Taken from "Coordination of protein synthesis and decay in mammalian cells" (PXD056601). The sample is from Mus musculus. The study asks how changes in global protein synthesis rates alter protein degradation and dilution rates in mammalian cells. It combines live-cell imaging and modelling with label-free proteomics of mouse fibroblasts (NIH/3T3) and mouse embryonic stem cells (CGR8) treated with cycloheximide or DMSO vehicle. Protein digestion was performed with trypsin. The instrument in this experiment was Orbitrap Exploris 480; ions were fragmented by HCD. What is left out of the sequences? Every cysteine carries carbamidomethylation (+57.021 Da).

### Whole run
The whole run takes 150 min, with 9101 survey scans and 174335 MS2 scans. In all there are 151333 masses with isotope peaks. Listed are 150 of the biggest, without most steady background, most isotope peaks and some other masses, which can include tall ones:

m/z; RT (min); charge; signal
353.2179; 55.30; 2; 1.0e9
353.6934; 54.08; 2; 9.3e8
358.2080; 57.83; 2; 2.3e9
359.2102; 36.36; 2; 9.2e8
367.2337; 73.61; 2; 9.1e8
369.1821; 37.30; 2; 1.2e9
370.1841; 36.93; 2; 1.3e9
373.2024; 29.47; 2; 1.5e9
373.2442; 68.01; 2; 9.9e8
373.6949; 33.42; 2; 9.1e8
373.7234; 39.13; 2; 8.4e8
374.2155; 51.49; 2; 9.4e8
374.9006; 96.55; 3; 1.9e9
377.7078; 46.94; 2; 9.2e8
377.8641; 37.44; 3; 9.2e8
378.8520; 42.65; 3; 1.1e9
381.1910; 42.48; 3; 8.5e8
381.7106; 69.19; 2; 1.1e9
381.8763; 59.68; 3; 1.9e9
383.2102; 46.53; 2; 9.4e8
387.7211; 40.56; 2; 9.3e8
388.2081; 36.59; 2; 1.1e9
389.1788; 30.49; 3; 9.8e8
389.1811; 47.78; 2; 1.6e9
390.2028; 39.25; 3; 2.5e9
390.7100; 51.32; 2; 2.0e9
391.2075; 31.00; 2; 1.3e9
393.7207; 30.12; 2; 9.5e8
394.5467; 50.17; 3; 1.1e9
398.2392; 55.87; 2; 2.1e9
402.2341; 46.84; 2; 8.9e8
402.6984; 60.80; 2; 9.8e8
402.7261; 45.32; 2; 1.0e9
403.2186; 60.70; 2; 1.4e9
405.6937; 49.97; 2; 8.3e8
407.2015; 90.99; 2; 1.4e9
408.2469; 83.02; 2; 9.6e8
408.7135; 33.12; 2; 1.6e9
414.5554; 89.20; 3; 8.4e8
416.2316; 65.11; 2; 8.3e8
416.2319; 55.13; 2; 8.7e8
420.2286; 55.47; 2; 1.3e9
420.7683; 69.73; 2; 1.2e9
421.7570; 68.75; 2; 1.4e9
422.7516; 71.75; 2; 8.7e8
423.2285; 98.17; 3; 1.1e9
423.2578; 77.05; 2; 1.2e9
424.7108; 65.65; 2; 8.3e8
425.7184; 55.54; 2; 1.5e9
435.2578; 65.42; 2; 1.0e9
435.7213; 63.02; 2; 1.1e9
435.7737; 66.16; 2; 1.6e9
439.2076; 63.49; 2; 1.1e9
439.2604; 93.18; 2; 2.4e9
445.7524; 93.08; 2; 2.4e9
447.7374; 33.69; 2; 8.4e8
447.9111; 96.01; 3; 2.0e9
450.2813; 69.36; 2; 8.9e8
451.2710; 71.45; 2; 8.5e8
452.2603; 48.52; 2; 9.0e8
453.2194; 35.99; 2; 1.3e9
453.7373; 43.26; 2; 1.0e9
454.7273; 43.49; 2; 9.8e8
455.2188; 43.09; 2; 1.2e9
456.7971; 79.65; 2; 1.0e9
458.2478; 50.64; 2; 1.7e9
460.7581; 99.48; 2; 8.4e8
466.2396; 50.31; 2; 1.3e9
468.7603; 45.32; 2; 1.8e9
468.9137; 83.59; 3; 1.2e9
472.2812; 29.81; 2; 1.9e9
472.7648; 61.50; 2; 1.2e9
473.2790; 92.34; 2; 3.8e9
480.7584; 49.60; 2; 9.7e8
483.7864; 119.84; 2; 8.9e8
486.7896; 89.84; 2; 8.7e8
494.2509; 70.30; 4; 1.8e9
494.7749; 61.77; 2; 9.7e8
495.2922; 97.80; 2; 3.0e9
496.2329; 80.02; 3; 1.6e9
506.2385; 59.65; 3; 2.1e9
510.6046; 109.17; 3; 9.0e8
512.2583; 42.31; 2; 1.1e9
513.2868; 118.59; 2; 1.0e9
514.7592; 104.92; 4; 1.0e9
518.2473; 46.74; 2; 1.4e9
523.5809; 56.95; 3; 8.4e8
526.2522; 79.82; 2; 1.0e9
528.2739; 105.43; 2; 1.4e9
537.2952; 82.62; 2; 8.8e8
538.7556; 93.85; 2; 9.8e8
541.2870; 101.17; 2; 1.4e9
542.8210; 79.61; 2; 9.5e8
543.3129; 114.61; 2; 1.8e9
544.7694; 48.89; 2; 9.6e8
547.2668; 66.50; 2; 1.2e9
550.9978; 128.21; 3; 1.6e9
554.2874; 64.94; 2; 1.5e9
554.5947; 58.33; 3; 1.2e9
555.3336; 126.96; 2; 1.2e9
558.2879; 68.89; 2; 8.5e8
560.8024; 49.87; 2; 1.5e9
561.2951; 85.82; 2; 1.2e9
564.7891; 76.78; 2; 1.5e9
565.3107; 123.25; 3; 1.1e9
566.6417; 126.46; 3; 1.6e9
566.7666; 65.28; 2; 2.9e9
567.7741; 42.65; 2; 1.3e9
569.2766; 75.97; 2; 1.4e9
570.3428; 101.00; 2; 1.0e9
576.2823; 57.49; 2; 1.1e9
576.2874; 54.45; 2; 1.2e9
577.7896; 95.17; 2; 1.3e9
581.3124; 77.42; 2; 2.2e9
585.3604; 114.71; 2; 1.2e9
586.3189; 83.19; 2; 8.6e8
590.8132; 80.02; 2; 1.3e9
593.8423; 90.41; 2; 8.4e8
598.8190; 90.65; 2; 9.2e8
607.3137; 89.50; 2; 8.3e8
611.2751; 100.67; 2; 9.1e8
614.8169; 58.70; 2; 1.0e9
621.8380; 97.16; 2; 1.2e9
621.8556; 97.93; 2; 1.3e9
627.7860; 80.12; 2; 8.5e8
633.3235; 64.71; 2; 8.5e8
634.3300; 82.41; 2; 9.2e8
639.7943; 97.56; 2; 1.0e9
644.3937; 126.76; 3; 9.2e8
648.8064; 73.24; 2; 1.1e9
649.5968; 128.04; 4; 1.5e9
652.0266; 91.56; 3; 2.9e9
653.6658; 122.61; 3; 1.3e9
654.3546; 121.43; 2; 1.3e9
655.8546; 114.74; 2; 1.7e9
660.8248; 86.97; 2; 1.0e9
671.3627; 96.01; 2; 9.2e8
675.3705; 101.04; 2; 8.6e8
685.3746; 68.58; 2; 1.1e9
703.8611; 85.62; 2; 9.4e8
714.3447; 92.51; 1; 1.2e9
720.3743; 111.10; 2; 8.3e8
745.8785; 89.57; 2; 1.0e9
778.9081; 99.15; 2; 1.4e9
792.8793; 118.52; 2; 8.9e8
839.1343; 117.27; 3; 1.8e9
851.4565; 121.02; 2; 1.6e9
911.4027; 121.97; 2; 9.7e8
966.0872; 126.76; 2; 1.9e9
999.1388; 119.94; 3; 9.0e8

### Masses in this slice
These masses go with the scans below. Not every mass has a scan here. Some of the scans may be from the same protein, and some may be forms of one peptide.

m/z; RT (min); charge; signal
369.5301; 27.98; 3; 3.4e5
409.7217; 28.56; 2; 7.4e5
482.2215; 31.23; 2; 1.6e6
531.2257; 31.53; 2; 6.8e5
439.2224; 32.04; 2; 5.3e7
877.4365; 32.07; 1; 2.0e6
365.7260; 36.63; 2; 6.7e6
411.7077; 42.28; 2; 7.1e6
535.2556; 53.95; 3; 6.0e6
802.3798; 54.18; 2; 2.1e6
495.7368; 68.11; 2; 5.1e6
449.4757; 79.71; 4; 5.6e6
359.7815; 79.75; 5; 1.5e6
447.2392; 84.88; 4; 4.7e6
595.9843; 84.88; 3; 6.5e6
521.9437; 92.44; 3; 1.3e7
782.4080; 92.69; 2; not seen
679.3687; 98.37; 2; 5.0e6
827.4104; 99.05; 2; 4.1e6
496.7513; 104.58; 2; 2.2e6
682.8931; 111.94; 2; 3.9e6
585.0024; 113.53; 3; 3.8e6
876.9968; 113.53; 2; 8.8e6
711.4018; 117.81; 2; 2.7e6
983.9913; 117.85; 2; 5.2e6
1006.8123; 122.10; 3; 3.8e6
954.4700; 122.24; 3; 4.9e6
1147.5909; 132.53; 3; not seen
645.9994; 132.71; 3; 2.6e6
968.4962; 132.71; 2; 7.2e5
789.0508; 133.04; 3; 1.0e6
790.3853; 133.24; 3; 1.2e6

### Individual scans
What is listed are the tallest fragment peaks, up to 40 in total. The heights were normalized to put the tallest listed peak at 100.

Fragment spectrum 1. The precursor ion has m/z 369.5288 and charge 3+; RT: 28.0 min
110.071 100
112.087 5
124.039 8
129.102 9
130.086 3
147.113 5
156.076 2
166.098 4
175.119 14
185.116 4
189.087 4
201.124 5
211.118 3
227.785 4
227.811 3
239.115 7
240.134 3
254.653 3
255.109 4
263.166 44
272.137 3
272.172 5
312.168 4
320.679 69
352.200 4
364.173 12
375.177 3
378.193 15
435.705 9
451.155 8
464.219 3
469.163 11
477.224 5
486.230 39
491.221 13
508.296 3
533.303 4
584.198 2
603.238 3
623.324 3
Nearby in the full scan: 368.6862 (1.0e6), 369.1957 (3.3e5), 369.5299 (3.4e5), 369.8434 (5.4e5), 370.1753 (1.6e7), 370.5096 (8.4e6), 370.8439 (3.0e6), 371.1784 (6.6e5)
Candidate peptides:
#1 HLESRDPPR: good
From: Polycomb protein SCMH1 (Scmh1, Q8K214)
Peak assignments: Imm-H = 110.07; Imm-R-17 = 112.09; y1 = 175.12; y3(2+) = 185.12; internal RD = 272.14; y2 = 272.17; b5(2+) = 312.17; y5(2+) = 320.68; a3 = 352.20; b5 = 623.32

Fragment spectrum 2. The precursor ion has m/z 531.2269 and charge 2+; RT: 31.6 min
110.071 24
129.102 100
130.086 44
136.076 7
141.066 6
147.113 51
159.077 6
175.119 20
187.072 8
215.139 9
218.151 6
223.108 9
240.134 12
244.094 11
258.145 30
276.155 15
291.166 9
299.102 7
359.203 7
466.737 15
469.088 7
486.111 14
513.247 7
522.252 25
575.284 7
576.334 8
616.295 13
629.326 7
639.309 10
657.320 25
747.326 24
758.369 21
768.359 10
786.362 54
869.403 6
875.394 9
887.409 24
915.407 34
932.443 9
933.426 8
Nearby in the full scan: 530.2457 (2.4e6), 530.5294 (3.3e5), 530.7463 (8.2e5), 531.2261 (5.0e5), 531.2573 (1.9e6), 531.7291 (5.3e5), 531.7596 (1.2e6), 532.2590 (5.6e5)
Candidate peptides:
#1 ADGAGDEAAER: good
From: Solute carrier family 12 member 7 (Slc12a7, Q9WVL3)
Peak assignments: a2 = 159.08; y1 = 175.12; b2 = 187.07; b3 = 244.09; y5 = 575.28; y7 = 747.33; y9 = 875.39

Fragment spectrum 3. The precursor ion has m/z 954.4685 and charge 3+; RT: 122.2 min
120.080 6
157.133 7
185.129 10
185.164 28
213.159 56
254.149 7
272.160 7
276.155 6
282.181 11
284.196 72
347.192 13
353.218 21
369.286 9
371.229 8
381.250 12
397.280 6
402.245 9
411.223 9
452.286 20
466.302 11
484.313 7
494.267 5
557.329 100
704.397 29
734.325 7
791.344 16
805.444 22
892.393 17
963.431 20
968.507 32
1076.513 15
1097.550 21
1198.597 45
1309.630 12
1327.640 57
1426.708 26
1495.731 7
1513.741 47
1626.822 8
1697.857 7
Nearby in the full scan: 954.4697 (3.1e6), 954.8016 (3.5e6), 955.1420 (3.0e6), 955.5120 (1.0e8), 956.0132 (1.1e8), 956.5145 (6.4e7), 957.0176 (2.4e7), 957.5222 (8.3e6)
Candidate peptides:
#1 AIHTAPVASMAFDATSTLLATGGCDGAVR: good
From: Transducin beta-like protein 3 (Tbl3, Q8C4J7)
Peak assignments: Imm-F = 120.08; a2 = 157.13; b2 = 185.13; y4 = 402.25; b5 = 494.27; y7 = 734.33; y8 = 791.34; y9 = 892.39; y10 = 963.43; y11 = 1076.51

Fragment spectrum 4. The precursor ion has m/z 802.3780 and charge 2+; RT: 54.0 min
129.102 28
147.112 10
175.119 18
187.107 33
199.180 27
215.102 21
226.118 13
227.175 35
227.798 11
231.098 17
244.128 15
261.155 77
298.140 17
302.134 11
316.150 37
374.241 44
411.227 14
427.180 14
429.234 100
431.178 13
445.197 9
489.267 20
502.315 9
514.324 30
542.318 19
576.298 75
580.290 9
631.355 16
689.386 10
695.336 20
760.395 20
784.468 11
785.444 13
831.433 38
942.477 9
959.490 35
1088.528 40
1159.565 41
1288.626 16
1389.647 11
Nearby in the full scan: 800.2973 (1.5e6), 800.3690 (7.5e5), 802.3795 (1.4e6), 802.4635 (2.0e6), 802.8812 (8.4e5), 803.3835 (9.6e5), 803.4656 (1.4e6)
Candidate peptides:
#1 DVTEAEQAEEQAKR: firm
From: Transducin beta-like protein 3 (Tbl3, Q8C4J7)
Peak assignments: y1 = 175.12; a2 = 187.11; b2 = 215.10; internal TE = 231.10; b3-18 = 298.14; internal TEA = 302.13; b3 = 316.15; b4-18 = 427.18; internal TEAE = 431.18; b4 = 445.20; y4 = 502.32; y10(2+) = 580.29; y5 = 631.36; y12(2+) = 695.34; y6 = 760.40; y7 = 831.43; y8-17 = 942.48; y8 = 959.49; y9 = 1088.53; y10 = 1159.57; y11 = 1288.63; y12 = 1389.65

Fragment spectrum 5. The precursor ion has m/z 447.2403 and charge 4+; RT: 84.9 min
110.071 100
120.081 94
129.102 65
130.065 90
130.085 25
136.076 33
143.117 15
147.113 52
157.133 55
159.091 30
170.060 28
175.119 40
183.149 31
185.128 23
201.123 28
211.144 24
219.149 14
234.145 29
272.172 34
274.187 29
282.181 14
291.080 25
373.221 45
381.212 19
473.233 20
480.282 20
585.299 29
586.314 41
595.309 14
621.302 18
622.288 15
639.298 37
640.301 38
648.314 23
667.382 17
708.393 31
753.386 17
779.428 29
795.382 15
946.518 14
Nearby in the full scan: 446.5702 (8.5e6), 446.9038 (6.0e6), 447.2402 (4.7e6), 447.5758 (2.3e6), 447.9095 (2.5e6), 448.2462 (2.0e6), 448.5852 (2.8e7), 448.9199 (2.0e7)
Candidate peptides:
#1 GSPGVVHLVAFHPDPTR: tentative
From: Transducin beta-like protein 3 (Tbl3, Q8C4J7), if the peptide is right
Peak assignments: Imm-H = 110.07; Imm-F = 120.08; y1 = 175.12; y3 = 373.22; y5 = 585.30

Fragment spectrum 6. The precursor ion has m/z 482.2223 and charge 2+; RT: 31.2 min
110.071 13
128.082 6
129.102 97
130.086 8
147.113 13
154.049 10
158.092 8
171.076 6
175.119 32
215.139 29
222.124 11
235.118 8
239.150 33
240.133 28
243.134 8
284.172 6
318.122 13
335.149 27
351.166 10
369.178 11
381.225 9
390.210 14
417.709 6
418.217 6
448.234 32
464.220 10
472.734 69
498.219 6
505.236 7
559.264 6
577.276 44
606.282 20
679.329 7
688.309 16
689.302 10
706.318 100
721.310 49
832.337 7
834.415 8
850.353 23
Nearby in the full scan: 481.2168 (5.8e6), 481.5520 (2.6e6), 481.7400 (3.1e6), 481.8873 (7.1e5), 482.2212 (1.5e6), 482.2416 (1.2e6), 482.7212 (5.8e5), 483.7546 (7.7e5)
Candidate peptides:
#1 LEDTDQSR: firm
From: Nondiscriminating glutamyl-tRNA synthetase EARS2, mitochondrial (Ears2, Q9CXJ1)
Peak assignments: y1-17 = 158.09; y1 = 175.12; a2 = 215.14; b2 = 243.13; y3 = 390.21; y4 = 505.24; y5 = 606.28; y6 = 721.31; y7-18 = 832.34; y7 = 850.35

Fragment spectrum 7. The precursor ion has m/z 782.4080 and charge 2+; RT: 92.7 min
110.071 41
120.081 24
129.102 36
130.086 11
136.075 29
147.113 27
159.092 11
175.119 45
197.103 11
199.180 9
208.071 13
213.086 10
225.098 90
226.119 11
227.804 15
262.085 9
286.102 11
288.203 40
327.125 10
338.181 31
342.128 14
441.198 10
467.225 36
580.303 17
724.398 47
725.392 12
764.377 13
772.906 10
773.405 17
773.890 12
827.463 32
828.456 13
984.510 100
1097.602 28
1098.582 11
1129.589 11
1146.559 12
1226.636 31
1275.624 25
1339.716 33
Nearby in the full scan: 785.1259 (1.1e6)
Candidate peptides:
#1 SHLELPLEENLNR: good
From: Coiled-coil domain-containing protein 124 (Ccdc124, Q9D8X2)
Peak assignments: Imm-H = 110.07; y1 = 175.12; a2 = 197.10; b2 = 225.10; b3 = 338.18; b4 = 467.23; b5 = 580.30; parent-18(2+) = 773.41; parent-17(2+) = 773.89; y8 = 984.51; y9 = 1097.60; y10 = 1226.64; y11 = 1339.72

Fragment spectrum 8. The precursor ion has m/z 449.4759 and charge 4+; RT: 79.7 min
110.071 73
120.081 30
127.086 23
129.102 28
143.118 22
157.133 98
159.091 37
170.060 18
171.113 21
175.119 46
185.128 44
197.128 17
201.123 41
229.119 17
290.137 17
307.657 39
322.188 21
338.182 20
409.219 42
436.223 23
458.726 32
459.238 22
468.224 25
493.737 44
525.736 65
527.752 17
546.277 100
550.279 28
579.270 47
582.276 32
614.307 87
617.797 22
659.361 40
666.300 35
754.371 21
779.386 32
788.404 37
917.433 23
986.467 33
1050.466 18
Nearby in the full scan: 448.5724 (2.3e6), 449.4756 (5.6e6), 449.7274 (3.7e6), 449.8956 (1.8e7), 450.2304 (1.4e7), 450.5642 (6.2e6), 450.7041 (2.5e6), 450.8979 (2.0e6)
Candidate peptides:
#1 VWDIVQHYGTHHFR: good
From: Transducin beta-like protein 3 (Tbl3, Q8C4J7)
Peak assignments: Imm-H = 110.07; Imm-F = 120.08; Imm-W = 159.09; y1 = 175.12; y2 = 322.19; y3 = 459.24; y8(2+) = 527.75; y4-17 = 579.27; y6 = 754.37; y7 = 917.43
Apparently also in the isolation window: LALDM[+15.9949]EIHAYR, charge 3, m/z 449.90; its peaks: b2 = 185.13; y2 = 338.18; y3 = 409.22; y4 = 546.28; y5 = 659.36; y6 = 788.40; y8 = 1050.47

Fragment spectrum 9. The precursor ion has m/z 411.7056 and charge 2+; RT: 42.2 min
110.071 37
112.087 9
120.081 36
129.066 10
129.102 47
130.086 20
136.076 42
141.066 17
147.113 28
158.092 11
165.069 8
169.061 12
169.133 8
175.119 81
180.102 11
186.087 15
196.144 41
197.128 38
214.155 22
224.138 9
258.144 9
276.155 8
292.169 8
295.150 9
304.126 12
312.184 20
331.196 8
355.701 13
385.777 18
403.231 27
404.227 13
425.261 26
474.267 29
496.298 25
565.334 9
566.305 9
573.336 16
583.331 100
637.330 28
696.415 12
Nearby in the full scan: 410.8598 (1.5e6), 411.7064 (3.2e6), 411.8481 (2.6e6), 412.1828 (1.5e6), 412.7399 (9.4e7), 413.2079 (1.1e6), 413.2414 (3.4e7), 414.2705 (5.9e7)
Candidate peptides:
#1 ANYAVER: good
From: Transducin beta-like protein 3 (Tbl3, Q8C4J7)
Peak assignments: Imm-R-17 = 112.09; Imm-Y = 136.08; a2 = 158.09; b2-17 = 169.06; y1 = 175.12; b2 = 186.09; y3 = 403.23; y4 = 474.27; y5 = 637.33

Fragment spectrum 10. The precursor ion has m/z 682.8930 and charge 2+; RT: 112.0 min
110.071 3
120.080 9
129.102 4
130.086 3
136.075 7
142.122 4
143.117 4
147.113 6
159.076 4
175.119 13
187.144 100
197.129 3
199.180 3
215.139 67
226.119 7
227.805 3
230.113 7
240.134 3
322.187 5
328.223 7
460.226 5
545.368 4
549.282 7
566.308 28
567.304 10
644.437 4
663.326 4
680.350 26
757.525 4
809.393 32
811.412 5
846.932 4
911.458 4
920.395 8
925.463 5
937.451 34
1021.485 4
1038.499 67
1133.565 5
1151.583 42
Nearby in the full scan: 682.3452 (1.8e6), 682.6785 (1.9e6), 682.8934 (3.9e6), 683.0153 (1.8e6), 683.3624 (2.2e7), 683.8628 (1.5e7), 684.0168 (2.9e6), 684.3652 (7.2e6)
Candidate peptides:
#1 GTGTQYLVTALIK: good
From: Chromosome transmission fidelity protein 8 homolog (Chtf8, P0CG15)
Peak assignments: y1-18 = 129.10; y1-17 = 130.09; Imm-Y = 136.08; y1 = 147.11; b2 = 159.08; y5 = 545.37; y6 = 644.44; y7 = 757.53
Apparently also in the isolation window: TLLTQENPFFR, charge 2, m/z 683.36; its peaks: y1 = 175.12; b2 = 215.14; y2 = 322.19; b3 = 328.22; y4 = 566.31; y5 = 680.35; y6 = 809.39; y7 = 937.45; y8 = 1038.50; y9 = 1151.58

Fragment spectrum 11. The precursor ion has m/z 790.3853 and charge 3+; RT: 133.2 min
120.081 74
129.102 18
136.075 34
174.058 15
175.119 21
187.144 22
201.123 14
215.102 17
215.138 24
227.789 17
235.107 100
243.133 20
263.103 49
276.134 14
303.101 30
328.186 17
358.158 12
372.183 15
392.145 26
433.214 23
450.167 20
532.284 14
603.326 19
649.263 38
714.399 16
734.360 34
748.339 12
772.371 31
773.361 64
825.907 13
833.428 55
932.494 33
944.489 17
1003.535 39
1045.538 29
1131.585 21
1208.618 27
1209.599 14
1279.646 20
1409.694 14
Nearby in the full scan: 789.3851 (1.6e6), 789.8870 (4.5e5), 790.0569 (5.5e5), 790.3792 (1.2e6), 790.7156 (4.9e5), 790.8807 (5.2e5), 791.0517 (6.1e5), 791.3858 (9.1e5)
Candidate peptides:
#1 DFELDVLEEAYTTEHW[+3.9949]LVR: good
From: Dolichyl-diphosphooligosaccharide--protein glycosyltransferase subunit STT3A (Stt3a, P46978)
Peak assignments: Imm-F = 120.08; Imm-Y = 136.08; y1 = 175.12; a2 = 235.11; b2 = 263.10; internal LDV = 328.19; internal ELD = 358.16; b3 = 392.15; y5 = 714.40; y13(2+) = 825.91; y7 = 944.49; y8 = 1045.54; y9 = 1208.62; y10 = 1279.65

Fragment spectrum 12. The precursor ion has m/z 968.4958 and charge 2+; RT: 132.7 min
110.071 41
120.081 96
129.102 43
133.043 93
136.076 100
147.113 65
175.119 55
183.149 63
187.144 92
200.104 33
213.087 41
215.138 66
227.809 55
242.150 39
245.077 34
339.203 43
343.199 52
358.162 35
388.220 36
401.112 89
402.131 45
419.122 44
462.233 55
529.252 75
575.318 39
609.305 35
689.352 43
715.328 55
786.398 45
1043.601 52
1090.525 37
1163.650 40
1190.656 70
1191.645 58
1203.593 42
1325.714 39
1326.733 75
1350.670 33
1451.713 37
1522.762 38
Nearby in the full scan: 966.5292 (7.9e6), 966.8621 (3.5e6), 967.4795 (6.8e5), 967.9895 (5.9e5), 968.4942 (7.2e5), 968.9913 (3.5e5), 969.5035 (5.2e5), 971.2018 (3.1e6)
Candidate peptides:
#1 TLQAATFLDFLWHNMK: firm
From: Transducin beta-like protein 3 (Tbl3, Q8C4J7)
Peak assignments: Imm-H = 110.07; Imm-F = 120.08; y1-18 = 129.10; y1 = 147.11; a2 = 187.14; b2 = 215.14; b3 = 343.20; y4 = 529.25; y5 = 715.33; y8 = 1090.53; y9 = 1203.59; y10 = 1350.67; y11 = 1451.71; y12 = 1522.76

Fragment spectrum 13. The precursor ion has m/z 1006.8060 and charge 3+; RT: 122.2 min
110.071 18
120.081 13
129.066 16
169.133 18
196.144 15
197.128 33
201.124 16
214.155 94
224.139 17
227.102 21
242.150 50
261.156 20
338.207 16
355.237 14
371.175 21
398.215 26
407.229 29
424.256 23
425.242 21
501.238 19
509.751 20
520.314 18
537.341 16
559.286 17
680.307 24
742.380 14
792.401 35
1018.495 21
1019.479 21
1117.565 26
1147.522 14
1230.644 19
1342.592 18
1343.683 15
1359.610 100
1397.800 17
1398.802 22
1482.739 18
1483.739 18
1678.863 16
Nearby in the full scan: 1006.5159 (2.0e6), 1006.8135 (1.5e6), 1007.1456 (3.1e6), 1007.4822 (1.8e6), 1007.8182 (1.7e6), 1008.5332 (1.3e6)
Candidate peptides:
#1 QIISILESMSNDTNLPDQCNSFLHNK: good
From: Mitogen-activated protein kinase kinase kinase 20 (Map3k20, Q9ESL4)
Peak assignments: Imm-H = 110.07; Imm-F = 120.08; internal IS = 201.12; a2 = 214.16; b2-18 = 224.14; b2 = 242.15; y2 = 261.16; b3-17 = 338.21; b3 = 355.24; y3 = 398.22; b4-18 = 424.26; b4-17 = 425.24; y8-18(2+) = 501.24; b5-18 = 537.34; y11(2+) = 680.31; y8 = 1019.48; y9 = 1147.52; y11-17 = 1342.59; y11 = 1359.61

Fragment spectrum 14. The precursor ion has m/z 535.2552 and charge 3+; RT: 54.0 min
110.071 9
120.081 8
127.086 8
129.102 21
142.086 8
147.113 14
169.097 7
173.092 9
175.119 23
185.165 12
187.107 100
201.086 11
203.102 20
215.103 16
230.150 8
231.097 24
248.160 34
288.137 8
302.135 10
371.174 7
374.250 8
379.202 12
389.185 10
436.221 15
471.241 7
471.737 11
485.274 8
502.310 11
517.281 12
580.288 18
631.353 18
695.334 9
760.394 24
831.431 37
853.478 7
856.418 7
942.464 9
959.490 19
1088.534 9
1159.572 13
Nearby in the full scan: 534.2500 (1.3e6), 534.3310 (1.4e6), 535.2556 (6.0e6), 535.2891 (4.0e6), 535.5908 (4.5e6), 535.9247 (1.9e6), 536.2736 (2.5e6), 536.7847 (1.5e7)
Same neutral mass as scan 4, at another charge and at about the same time. Recurring here: that scan's y5, y6, y7, y8, y9, y10, y10(2+) and y12(2+).
Candidate peptides:
#1 DVTEAEQAEEQAKR: firm
From: Transducin beta-like protein 3 (Tbl3, Q8C4J7)
Peak assignments: internal EA-28 = 173.09; y1 = 175.12; a2 = 187.11; internal EA = 201.09; internal TE-28 = 203.10; b2 = 215.10; internal TE = 231.10; internal TEA = 302.14; y3 = 374.25; y8-18(2+) = 471.24; y8-17(2+) = 471.74; y4 = 502.31; y10(2+) = 580.29; y5 = 631.35; y12(2+) = 695.33; y6 = 760.39; y7 = 831.43; y8-17 = 942.46; y8 = 959.49; y9 = 1088.53; y10 = 1159.57

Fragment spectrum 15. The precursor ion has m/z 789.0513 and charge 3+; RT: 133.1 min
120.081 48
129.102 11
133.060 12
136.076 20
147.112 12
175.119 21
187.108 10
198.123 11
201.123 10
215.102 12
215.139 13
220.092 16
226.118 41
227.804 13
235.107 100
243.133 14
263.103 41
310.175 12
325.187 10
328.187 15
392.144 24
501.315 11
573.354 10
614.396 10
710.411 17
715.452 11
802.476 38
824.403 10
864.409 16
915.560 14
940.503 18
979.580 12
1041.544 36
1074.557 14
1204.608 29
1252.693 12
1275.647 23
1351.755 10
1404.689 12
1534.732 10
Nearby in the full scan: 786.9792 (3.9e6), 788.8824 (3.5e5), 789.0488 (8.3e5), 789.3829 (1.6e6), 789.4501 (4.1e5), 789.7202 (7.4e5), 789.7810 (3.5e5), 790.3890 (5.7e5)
Relative to scan 11, this peptide measures about 4.00 Da lighter. The peaks in common include scan 11's b2, b3 and y1. Moved by the same mass: scan 11's y5 to 710.41, y7 to 940.50, y8 to 1041.54, y9 to 1204.61, y10 to 1275.65.
Candidate peptides:
#1 DFELDVLEEAYTTEHWLVR: firm
From: Dolichyl-diphosphooligosaccharide--protein glycosyltransferase subunit STT3A (Stt3a, P46978)
Peak assignments: Imm-F = 120.08; Imm-Y = 136.08; y1 = 175.12; internal DV-28 = 187.11; internal DV = 215.10; internal EL-28 = 215.14; a2 = 235.11; internal EL = 243.13; b2 = 263.10; internal LDV = 328.19; b3 = 392.14; y4 = 573.35; y5 = 710.41; y7 = 940.50; y8 = 1041.54; y9 = 1204.61; y10 = 1275.65; y11 = 1404.69

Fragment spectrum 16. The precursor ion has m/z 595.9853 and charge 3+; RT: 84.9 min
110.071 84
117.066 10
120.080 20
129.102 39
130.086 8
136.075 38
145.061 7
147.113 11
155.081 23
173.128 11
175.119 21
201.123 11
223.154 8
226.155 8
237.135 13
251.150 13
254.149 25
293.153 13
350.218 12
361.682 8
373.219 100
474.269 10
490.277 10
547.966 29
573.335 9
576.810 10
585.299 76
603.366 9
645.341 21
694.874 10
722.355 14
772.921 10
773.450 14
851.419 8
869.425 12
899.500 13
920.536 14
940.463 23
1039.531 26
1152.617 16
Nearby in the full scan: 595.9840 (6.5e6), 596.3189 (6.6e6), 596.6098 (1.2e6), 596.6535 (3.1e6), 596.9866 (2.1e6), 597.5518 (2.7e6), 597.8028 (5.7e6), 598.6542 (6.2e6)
Candidate peptides:
#1 GSPGVVHLVAFHPDPTR: firm
From: Transducin beta-like protein 3 (Tbl3, Q8C4J7)
Peak assignments: Imm-H = 110.07; a2 = 117.07; Imm-F = 120.08; b2 = 145.06; internal PG = 155.08; y1 = 175.12; internal HL-28 = 223.15; internal VH = 237.14; internal HL = 251.15; internal PGV = 254.15; y5(2+) = 293.15; internal VHL = 350.22; y6(2+) = 361.68; y3 = 373.22; internal PGVVH = 490.28; y15(3+) = 547.97; y10(2+) = 576.81; y5 = 585.30; y11(2+) = 645.34; y12(2+) = 694.87; y6 = 722.36; y14(2+) = 772.92; y7-18 = 851.42; y7 = 869.43; y8 = 940.46; y9 = 1039.53; y10 = 1152.62

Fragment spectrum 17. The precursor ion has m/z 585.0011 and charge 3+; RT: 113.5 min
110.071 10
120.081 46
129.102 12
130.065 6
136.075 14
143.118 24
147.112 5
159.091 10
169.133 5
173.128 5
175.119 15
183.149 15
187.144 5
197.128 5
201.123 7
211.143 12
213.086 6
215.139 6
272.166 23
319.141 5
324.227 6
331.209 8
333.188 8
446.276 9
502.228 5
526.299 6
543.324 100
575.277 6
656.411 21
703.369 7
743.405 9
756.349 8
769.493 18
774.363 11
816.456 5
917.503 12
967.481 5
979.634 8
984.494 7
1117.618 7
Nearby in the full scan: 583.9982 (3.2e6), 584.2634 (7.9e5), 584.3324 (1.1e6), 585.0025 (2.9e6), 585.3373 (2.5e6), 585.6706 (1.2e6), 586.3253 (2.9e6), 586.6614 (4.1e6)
Candidate peptides:
#1 LTEQSNTPLLLPLSAR: firm
From: a variant or close relative of Mitogen-activated protein kinase kinase kinase 20 (Map3k20, Q9ESL4)
Peak assignments: internal LS-28 = 173.13; y1 = 175.12; internal PL-28 = 183.15; a2 = 187.14; b2-18 = 197.13; internal LS = 201.12; internal PL = 211.14; b2 = 215.14; y5(2+) = 272.17; internal PLL = 324.23; y3 = 333.19; y4 = 446.28; y5-17 = 526.30; y5 = 543.32; y6 = 656.41; b7-18 = 756.35; y7 = 769.49; b7 = 774.36; b9-17 = 967.48; y9 = 979.63; b9 = 984.49

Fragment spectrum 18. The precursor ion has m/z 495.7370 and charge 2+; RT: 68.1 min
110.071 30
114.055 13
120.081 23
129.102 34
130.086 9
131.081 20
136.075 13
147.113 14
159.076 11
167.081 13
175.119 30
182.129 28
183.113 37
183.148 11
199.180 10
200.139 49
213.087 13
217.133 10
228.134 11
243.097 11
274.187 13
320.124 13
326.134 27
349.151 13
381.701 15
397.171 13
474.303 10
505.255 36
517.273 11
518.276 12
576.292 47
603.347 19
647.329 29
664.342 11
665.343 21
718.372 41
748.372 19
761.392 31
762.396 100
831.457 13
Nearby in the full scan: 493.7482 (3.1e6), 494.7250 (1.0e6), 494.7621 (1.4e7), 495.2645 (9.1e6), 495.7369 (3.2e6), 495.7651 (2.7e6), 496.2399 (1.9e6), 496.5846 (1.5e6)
Candidate peptides:
#1 [+42.0106]-AETAAGLCR: firm
From: Transducin beta-like protein 3 (Tbl3, Q8C4J7)
Peak assignments: b1 = 114.06; y1 = 175.12; b2 = 243.10; b3-18 = 326.13; b4-18 = 397.17; y4 = 505.26; y5 = 576.29; y6 = 647.33; y7 = 748.37

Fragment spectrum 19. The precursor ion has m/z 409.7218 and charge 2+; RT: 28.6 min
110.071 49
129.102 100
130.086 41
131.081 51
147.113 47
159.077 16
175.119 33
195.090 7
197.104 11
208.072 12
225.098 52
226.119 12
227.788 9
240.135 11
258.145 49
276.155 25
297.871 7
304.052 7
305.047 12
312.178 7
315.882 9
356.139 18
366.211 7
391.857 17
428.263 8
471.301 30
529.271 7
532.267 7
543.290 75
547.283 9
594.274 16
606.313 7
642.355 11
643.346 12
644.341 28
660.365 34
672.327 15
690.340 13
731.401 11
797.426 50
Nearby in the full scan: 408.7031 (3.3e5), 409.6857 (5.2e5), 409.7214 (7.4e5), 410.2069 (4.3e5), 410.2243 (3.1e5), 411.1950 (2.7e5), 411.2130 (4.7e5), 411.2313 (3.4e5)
Candidate peptides:
#1 SALRDEK: firm
From: Acyl-coenzyme A thioesterase 2, mitochondrial (Acot2, Q9QYR9)
Peak assignments: y1-18 = 129.10; y1-17 = 130.09; a2 = 131.08; y1 = 147.11; b2 = 159.08; y2-18 = 258.15; y2 = 276.16; y6(2+) = 366.21; b4 = 428.26; y4-18 = 529.27; b5 = 543.29; y4 = 547.28; y5-18 = 642.36; y5-17 = 643.35; y5 = 660.37; b6 = 672.33; y6 = 731.40

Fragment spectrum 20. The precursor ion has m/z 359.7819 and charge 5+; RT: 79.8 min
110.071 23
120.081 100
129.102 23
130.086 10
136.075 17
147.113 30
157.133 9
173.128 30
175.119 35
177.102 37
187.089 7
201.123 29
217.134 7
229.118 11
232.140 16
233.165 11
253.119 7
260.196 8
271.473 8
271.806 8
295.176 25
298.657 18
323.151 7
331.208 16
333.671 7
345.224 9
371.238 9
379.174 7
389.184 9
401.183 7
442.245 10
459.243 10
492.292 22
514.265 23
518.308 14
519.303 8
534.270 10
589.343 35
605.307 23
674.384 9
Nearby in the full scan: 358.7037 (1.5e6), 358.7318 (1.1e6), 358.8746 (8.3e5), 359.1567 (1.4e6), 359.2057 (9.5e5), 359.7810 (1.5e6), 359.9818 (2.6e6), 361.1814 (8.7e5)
Candidate peptides:
#1 VWDIVQHYGTHHFR: good
From: Transducin beta-like protein 3 (Tbl3, Q8C4J7)
Peak assignments: Imm-H = 110.07; Imm-F = 120.08; Imm-Y = 136.08; y1 = 175.12; y4(2+) = 298.66; b3 = 401.18; y3 = 459.24; b4 = 514.27

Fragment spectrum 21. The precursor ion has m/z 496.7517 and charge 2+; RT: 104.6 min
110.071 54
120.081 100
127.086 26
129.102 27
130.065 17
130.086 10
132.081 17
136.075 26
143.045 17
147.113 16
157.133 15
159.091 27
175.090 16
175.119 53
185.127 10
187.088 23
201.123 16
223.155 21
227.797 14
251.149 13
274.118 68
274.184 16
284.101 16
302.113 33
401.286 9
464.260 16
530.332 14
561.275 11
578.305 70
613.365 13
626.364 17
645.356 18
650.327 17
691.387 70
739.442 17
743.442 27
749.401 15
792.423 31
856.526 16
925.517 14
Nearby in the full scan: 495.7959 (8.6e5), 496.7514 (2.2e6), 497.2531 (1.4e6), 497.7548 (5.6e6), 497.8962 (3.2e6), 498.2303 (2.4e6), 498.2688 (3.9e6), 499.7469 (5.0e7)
Candidate peptides:
#1 DWINAAFR: firm
From: Conserved oligomeric Golgi complex subunit 7 (Cog7, Q3UM29)
Peak assignments: Imm-F = 120.08; Imm-W = 159.09; y1 = 175.12; a2 = 274.12; b2-18 = 284.10; b2 = 302.11; y4 = 464.26; y5-17 = 561.28; y5 = 578.31; y6 = 691.39

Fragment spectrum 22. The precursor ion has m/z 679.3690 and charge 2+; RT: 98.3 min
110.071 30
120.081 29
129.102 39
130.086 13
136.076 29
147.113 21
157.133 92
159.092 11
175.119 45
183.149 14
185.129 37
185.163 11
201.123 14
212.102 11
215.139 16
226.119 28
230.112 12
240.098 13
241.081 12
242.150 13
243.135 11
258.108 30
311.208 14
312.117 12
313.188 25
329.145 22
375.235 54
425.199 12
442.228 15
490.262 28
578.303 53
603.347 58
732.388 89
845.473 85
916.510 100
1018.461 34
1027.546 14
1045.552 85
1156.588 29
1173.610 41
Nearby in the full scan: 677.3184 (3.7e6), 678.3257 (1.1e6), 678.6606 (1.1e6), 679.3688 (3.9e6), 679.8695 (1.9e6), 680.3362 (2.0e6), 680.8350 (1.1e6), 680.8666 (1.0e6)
Candidate peptides:
#1 AIQEALELDSIR: firm
From: ADP-ribosylation factor-like protein 2 (Arl2, Q9D0J4)
Peak assignments: a2 = 157.13; y1 = 175.12; b2 = 185.13; internal SI = 201.12; internal LE-28 = 215.14; internal QE-28 = 230.11; internal QE-18 = 240.10; internal IQ = 242.15; internal LE = 243.14; internal QE = 258.11; b3 = 313.19; internal QEA = 329.15; y3 = 375.24; b4-17 = 425.20; b4 = 442.23; y4 = 490.26; y10-18(2+) = 578.30; y5 = 603.35; y6 = 732.39; y7 = 845.47; y8 = 916.51; y9-18 = 1027.55; y9 = 1045.55; y10-17 = 1156.59; y10 = 1173.61

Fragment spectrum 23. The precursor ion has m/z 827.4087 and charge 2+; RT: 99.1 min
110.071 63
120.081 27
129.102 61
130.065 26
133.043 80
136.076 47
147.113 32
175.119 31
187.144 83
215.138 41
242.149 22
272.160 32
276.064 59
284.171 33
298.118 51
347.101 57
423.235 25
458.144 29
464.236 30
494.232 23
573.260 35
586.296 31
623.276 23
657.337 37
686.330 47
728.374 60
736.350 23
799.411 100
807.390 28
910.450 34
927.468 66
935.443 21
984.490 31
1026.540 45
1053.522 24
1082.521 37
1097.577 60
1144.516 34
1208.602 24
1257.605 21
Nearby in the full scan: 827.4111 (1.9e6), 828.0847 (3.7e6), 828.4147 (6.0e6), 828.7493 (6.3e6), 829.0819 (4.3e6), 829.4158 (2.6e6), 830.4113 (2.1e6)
Candidate peptides:
#1 TLGATQFQALEMESK: firm
From: Polyprenal reductase (Srd5a3, Q9WUP4)
Peak assignments: Imm-F = 120.08; y1-18 = 129.10; y1 = 147.11; a2 = 187.14; b2 = 215.14; internal LGA = 242.15; b3 = 272.16; y4 = 494.23; y5 = 623.28; y6 = 736.35; y7 = 807.39; y8 = 935.44; y9 = 1082.52
Apparently also in the isolation window: TALHYAAAQGCLQAVQLLCEHK, charge 3, m/z 828.08; its peaks: y2 = 284.17; b4 = 423.24; b5 = 586.30; b6 = 657.34; y5 = 686.33; b7 = 728.37; b8 = 799.41; b9 = 927.47; b10 = 984.49; y8 = 1026.54; y9 = 1097.58; b11 = 1144.52; b12 = 1257.61

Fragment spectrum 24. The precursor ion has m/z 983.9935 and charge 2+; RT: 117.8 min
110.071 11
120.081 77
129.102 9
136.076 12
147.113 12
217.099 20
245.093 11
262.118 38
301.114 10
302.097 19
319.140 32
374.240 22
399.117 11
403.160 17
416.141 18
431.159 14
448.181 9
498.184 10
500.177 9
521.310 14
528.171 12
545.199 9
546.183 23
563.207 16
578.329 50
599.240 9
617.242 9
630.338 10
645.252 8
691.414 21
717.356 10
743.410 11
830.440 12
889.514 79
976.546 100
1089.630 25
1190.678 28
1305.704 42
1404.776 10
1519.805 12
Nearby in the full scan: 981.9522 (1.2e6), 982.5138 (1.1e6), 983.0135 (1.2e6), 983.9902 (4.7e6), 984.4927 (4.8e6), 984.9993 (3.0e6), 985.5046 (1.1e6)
Candidate peptides:
#1 FNGEDVDTISPTLGFNIK: firm
From: ADP-ribosylation factor-like protein 2 (Arl2, Q9D0J4)
Peak assignments: Imm-F = 120.08; y1-18 = 129.10; y1 = 147.11; b2-17 = 245.09; b2 = 262.12; internal NGE = 301.11; internal GED = 302.10; b3 = 319.14; y3 = 374.24; internal NGED = 416.14; b4-17 = 431.16; b4 = 448.18; y4 = 521.31; b5-18 = 545.20; b5-17 = 546.18; b5 = 563.21; y5 = 578.33; b6-17 = 645.25; y6 = 691.41; y8 = 889.51; y9 = 976.55; y10 = 1089.63; y11 = 1190.68; y12 = 1305.70; y13 = 1404.78; y14 = 1519.81

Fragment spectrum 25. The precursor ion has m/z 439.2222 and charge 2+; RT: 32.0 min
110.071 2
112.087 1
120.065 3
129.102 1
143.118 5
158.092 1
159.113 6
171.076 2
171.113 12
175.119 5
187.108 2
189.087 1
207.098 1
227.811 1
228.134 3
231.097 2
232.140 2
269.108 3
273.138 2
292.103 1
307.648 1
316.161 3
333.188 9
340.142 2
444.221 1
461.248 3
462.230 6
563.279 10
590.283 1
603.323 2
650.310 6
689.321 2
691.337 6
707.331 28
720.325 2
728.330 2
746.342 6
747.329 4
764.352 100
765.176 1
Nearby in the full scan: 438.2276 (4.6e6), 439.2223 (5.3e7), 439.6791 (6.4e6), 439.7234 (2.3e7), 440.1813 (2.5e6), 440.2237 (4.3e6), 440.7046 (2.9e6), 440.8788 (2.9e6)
Candidate peptides:
#1 IGGSTETGR: firm
From: Dolichyl-diphosphooligosaccharide--protein glycosyltransferase subunit STT3A (Stt3a, P46978)
Peak assignments: Imm-R-17 = 112.09; a2 = 143.12; y1-17 = 158.09; internal ST-18 = 171.08; b2 = 171.11; y1 = 175.12; internal ST = 189.09; b3 = 228.13; internal TE = 231.10; y2 = 232.14; y5-18(2+) = 273.14; y3-17 = 316.16; y3 = 333.19; y4-18 = 444.22; y4 = 462.23; y5 = 563.28; y6 = 650.31; y7-18 = 689.32; y7 = 707.33; y8-18 = 746.34; y8-17 = 747.33; y8 = 764.35

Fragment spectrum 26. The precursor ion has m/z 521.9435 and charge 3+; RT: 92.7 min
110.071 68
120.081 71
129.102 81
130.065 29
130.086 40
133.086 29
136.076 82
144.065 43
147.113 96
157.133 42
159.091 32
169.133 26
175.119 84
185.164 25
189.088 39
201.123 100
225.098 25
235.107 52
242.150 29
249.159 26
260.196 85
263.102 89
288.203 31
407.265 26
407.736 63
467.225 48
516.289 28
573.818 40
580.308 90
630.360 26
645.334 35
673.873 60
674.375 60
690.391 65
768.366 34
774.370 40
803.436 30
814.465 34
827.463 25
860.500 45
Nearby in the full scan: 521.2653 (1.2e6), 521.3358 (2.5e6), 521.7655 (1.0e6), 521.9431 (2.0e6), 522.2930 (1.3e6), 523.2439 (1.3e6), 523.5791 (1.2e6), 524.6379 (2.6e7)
The same neutral mass as scan 7, at another charge and at about the same time. Shared peaks include that scan's b2, b4, b5 and y1.
Candidate peptides:
#1 SHLELPLEENLNR: firm
From: Coiled-coil domain-containing protein 124 (Ccdc124, Q9D8X2)
Peak assignments: Imm-H = 110.07; y1 = 175.12; b2 = 225.10; b4 = 467.23; y4 = 516.29; b5 = 580.31; y5 = 645.33; y6 = 774.37

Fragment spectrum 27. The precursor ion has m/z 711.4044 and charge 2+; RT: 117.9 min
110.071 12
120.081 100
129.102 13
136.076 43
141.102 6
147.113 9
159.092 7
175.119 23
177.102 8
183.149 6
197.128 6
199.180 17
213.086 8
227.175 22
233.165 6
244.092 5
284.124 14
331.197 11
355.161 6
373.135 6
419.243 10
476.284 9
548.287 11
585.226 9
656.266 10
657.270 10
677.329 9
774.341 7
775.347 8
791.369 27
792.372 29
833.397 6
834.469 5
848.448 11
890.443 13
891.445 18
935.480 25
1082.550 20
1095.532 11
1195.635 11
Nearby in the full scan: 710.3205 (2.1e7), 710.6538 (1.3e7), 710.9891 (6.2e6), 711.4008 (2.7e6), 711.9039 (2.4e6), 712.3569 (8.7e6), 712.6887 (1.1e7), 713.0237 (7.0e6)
Candidate peptides:
#1 LLLFSSAVDTSIR: firm
From: Transducin beta-like protein 3 (Tbl3, Q8C4J7)
Peak assignments: Imm-F = 120.08; y1 = 175.12; a2 = 199.18; b2 = 227.18; y4 = 476.28; y8 = 848.45; y9 = 935.48; y10 = 1082.55; y11 = 1195.64
Apparently also in the isolation window: APDAWDYSQGFVNEEMIR, charge 3, m/z 709.98; its peaks: b3 = 284.12; b4 = 355.16; y3 = 419.24; y4 = 548.29; b6 = 656.27; y5 = 677.33; y6 = 791.37; y7 = 890.44

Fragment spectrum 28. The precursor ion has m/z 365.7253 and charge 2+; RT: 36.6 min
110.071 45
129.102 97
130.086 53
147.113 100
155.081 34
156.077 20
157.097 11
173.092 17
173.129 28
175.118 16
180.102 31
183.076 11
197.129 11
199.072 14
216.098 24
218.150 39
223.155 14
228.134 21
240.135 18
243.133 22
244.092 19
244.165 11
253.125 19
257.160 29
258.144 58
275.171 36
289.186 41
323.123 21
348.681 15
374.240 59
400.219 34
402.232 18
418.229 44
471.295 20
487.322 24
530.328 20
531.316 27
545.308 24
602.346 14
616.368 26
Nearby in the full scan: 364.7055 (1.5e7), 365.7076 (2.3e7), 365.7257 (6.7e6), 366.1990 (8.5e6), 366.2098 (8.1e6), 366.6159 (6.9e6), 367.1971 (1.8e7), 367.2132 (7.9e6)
Candidate peptides:
#1 KALEAAK: firm
From: Gamma-aminobutyric acid receptor subunit alpha-5 (Gabra5, Q8BHJ7)
Peak assignments: y1-18 = 129.10; y1-17 = 130.09; y1 = 147.11; y2 = 218.15; y3 = 289.19; y4-18 = 400.22; y4 = 418.23; y5 = 531.32; y6 = 602.35

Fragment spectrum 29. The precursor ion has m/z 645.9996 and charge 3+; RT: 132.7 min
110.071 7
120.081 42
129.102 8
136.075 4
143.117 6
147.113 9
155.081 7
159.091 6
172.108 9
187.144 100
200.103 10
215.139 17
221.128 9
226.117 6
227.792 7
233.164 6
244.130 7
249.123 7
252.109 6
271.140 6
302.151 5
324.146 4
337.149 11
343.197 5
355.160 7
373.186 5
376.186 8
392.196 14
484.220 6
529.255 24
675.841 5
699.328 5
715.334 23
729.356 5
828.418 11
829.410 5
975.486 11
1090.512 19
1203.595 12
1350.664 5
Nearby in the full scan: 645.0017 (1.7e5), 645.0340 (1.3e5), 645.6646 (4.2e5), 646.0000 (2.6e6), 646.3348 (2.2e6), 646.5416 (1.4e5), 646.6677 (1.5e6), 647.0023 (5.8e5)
Same neutral mass as scan 12, at another charge and at about the same time. Recurring here: scan 12's b2, b3, y1, y4, y5, y8, y9 and y10.
Candidate peptides:
#1 TLQAATFLDFLWHNMK: firm
From: Transducin beta-like protein 3 (Tbl3, Q8C4J7)
Peak assignments: Imm-H = 110.07; Imm-F = 120.08; y1-18 = 129.10; y1 = 147.11; Imm-W = 159.09; internal QA-28 = 172.11; a2 = 187.14; internal QA = 200.10; b2 = 215.14; internal TF-28 = 221.13; internal AAT-18 = 226.12; internal AAT = 244.13; internal TF = 249.12; internal HN = 252.11; internal QAA = 271.14; internal WH = 324.15; b3 = 343.20; internal FLD = 376.19; y3 = 392.20; y4 = 529.26; y10(2+) = 675.84; y5 = 715.33; y6 = 828.42; y7 = 975.49; y8 = 1090.51; y9 = 1203.60; y10 = 1350.66

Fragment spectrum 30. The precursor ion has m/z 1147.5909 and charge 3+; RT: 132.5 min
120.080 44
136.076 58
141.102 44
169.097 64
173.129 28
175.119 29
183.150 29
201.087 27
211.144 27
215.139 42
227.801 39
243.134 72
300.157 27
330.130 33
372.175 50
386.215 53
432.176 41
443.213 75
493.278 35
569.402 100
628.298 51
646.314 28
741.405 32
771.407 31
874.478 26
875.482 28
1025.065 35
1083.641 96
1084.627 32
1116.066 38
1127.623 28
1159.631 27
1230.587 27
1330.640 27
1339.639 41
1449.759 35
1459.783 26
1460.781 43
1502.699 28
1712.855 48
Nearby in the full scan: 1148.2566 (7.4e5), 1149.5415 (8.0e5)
Candidate peptides:
#1 LEEAVPAFQDLVYGWTQHEVASVEGDPVILK as its M+1 isotope: tentative
From: Nondiscriminating glutamyl-tRNA synthetase EARS2, mitochondrial (Ears2, Q9CXJ1), if the peptide is right
Peak assignments: Imm-F = 120.08; Imm-Y = 136.08; a2 = 215.14; b2 = 243.13; internal EAV = 300.16; internal EEA = 330.13; b3 = 372.18; b4 = 443.21; y5 = 569.40; y11 = 1127.62

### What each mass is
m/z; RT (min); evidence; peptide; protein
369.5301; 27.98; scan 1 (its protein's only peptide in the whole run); HLESRDPPR; Scmh1 (rests on one peptide)
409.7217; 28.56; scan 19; SALRDEK; Acot2
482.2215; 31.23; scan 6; LEDTDQSR; Ears2
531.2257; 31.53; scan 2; ADGAGDEAAER; Slc12a7
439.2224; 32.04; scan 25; IGGSTETGR; Stt3a
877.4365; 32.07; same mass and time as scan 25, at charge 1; IGGSTETGR; Stt3a
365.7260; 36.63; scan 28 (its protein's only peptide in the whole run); KALEAAK; Gabra5 (rests on one peptide)
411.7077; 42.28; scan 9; ANYAVER; Tbl3
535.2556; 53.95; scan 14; DVTEAEQAEEQAKR; Tbl3
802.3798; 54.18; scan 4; DVTEAEQAEEQAKR; Tbl3
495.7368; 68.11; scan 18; [+42.0106]-AETAAGLCR; Tbl3
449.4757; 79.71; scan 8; VWDIVQHYGTHHFR; Tbl3
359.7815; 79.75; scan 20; VWDIVQHYGTHHFR; Tbl3
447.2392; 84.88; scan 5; GSPGVVHLVAFHPDPTR (uncertain); Tbl3, if the peptide is right
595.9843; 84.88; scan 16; GSPGVVHLVAFHPDPTR; Tbl3
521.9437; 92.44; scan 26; SHLELPLEENLNR; Ccdc124
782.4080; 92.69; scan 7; SHLELPLEENLNR; Ccdc124
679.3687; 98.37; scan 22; AIQEALELDSIR; Arl2
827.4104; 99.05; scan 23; TLGATQFQALEMESK; Srd5a3
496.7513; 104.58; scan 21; DWINAAFR; Cog7
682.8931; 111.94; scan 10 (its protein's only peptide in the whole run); GTGTQYLVTALIK; Chtf8 (rests on one peptide)
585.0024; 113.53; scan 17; LTEQSNTPLLLPLSAR; a variant or close relative of Map3k20
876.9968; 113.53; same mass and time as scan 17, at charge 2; LTEQSNTPLLLPLSAR; a variant or close relative of Map3k20
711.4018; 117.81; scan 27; LLLFSSAVDTSIR; Tbl3
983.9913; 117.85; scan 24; FNGEDVDTISPTLGFNIK; Arl2
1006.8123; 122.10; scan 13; QIISILESMSNDTNLPDQCNSFLHNK; Map3k20
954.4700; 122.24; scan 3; AIHTAPVASMAFDATSTLLATGGCDGAVR; Tbl3
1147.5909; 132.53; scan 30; LEEAVPAFQDLVYGWTQHEVASVEGDPVILK as its M+1 isotope (uncertain); Ears2, if the peptide is right
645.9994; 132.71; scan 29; TLQAATFLDFLWHNMK; Tbl3
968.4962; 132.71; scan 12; TLQAATFLDFLWHNMK; Tbl3
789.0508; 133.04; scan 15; DFELDVLEEAYTTEHWLVR; Stt3a
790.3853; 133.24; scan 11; DFELDVLEEAYTTEHW[+3.9949]LVR; Stt3a

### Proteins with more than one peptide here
- Scans 3, 4, 8, 9, 12, 14, 16, 18, 20, 27 and 29: 8 peptides of Transducin beta-like protein 3 (Tbl3, Q8C4J7). These scans cover residues 2-10, 13-19, 106-178, 634-647 and 774-789 of its 801 residues. Scan 5 may belong here too.
- Scans 11, 15 and 25: 2 peptides of Dolichyl-diphosphooligosaccharide--protein glycosyltransferase subunit STT3A (Stt3a, P46978). These scans cover residues 602-610 and 672-690 of its 705 residues.
- Scans 13 and 17: 2 peptides of Mitogen-activated protein kinase kinase kinase 20 (Map3k20, Q9ESL4) or of its close relatives.
- Scans 22 and 24: 2 peptides of ADP-ribosylation factor-like protein 2 (Arl2, Q9D0J4). These scans cover residues 36-53 and 137-148 of its 184 residues.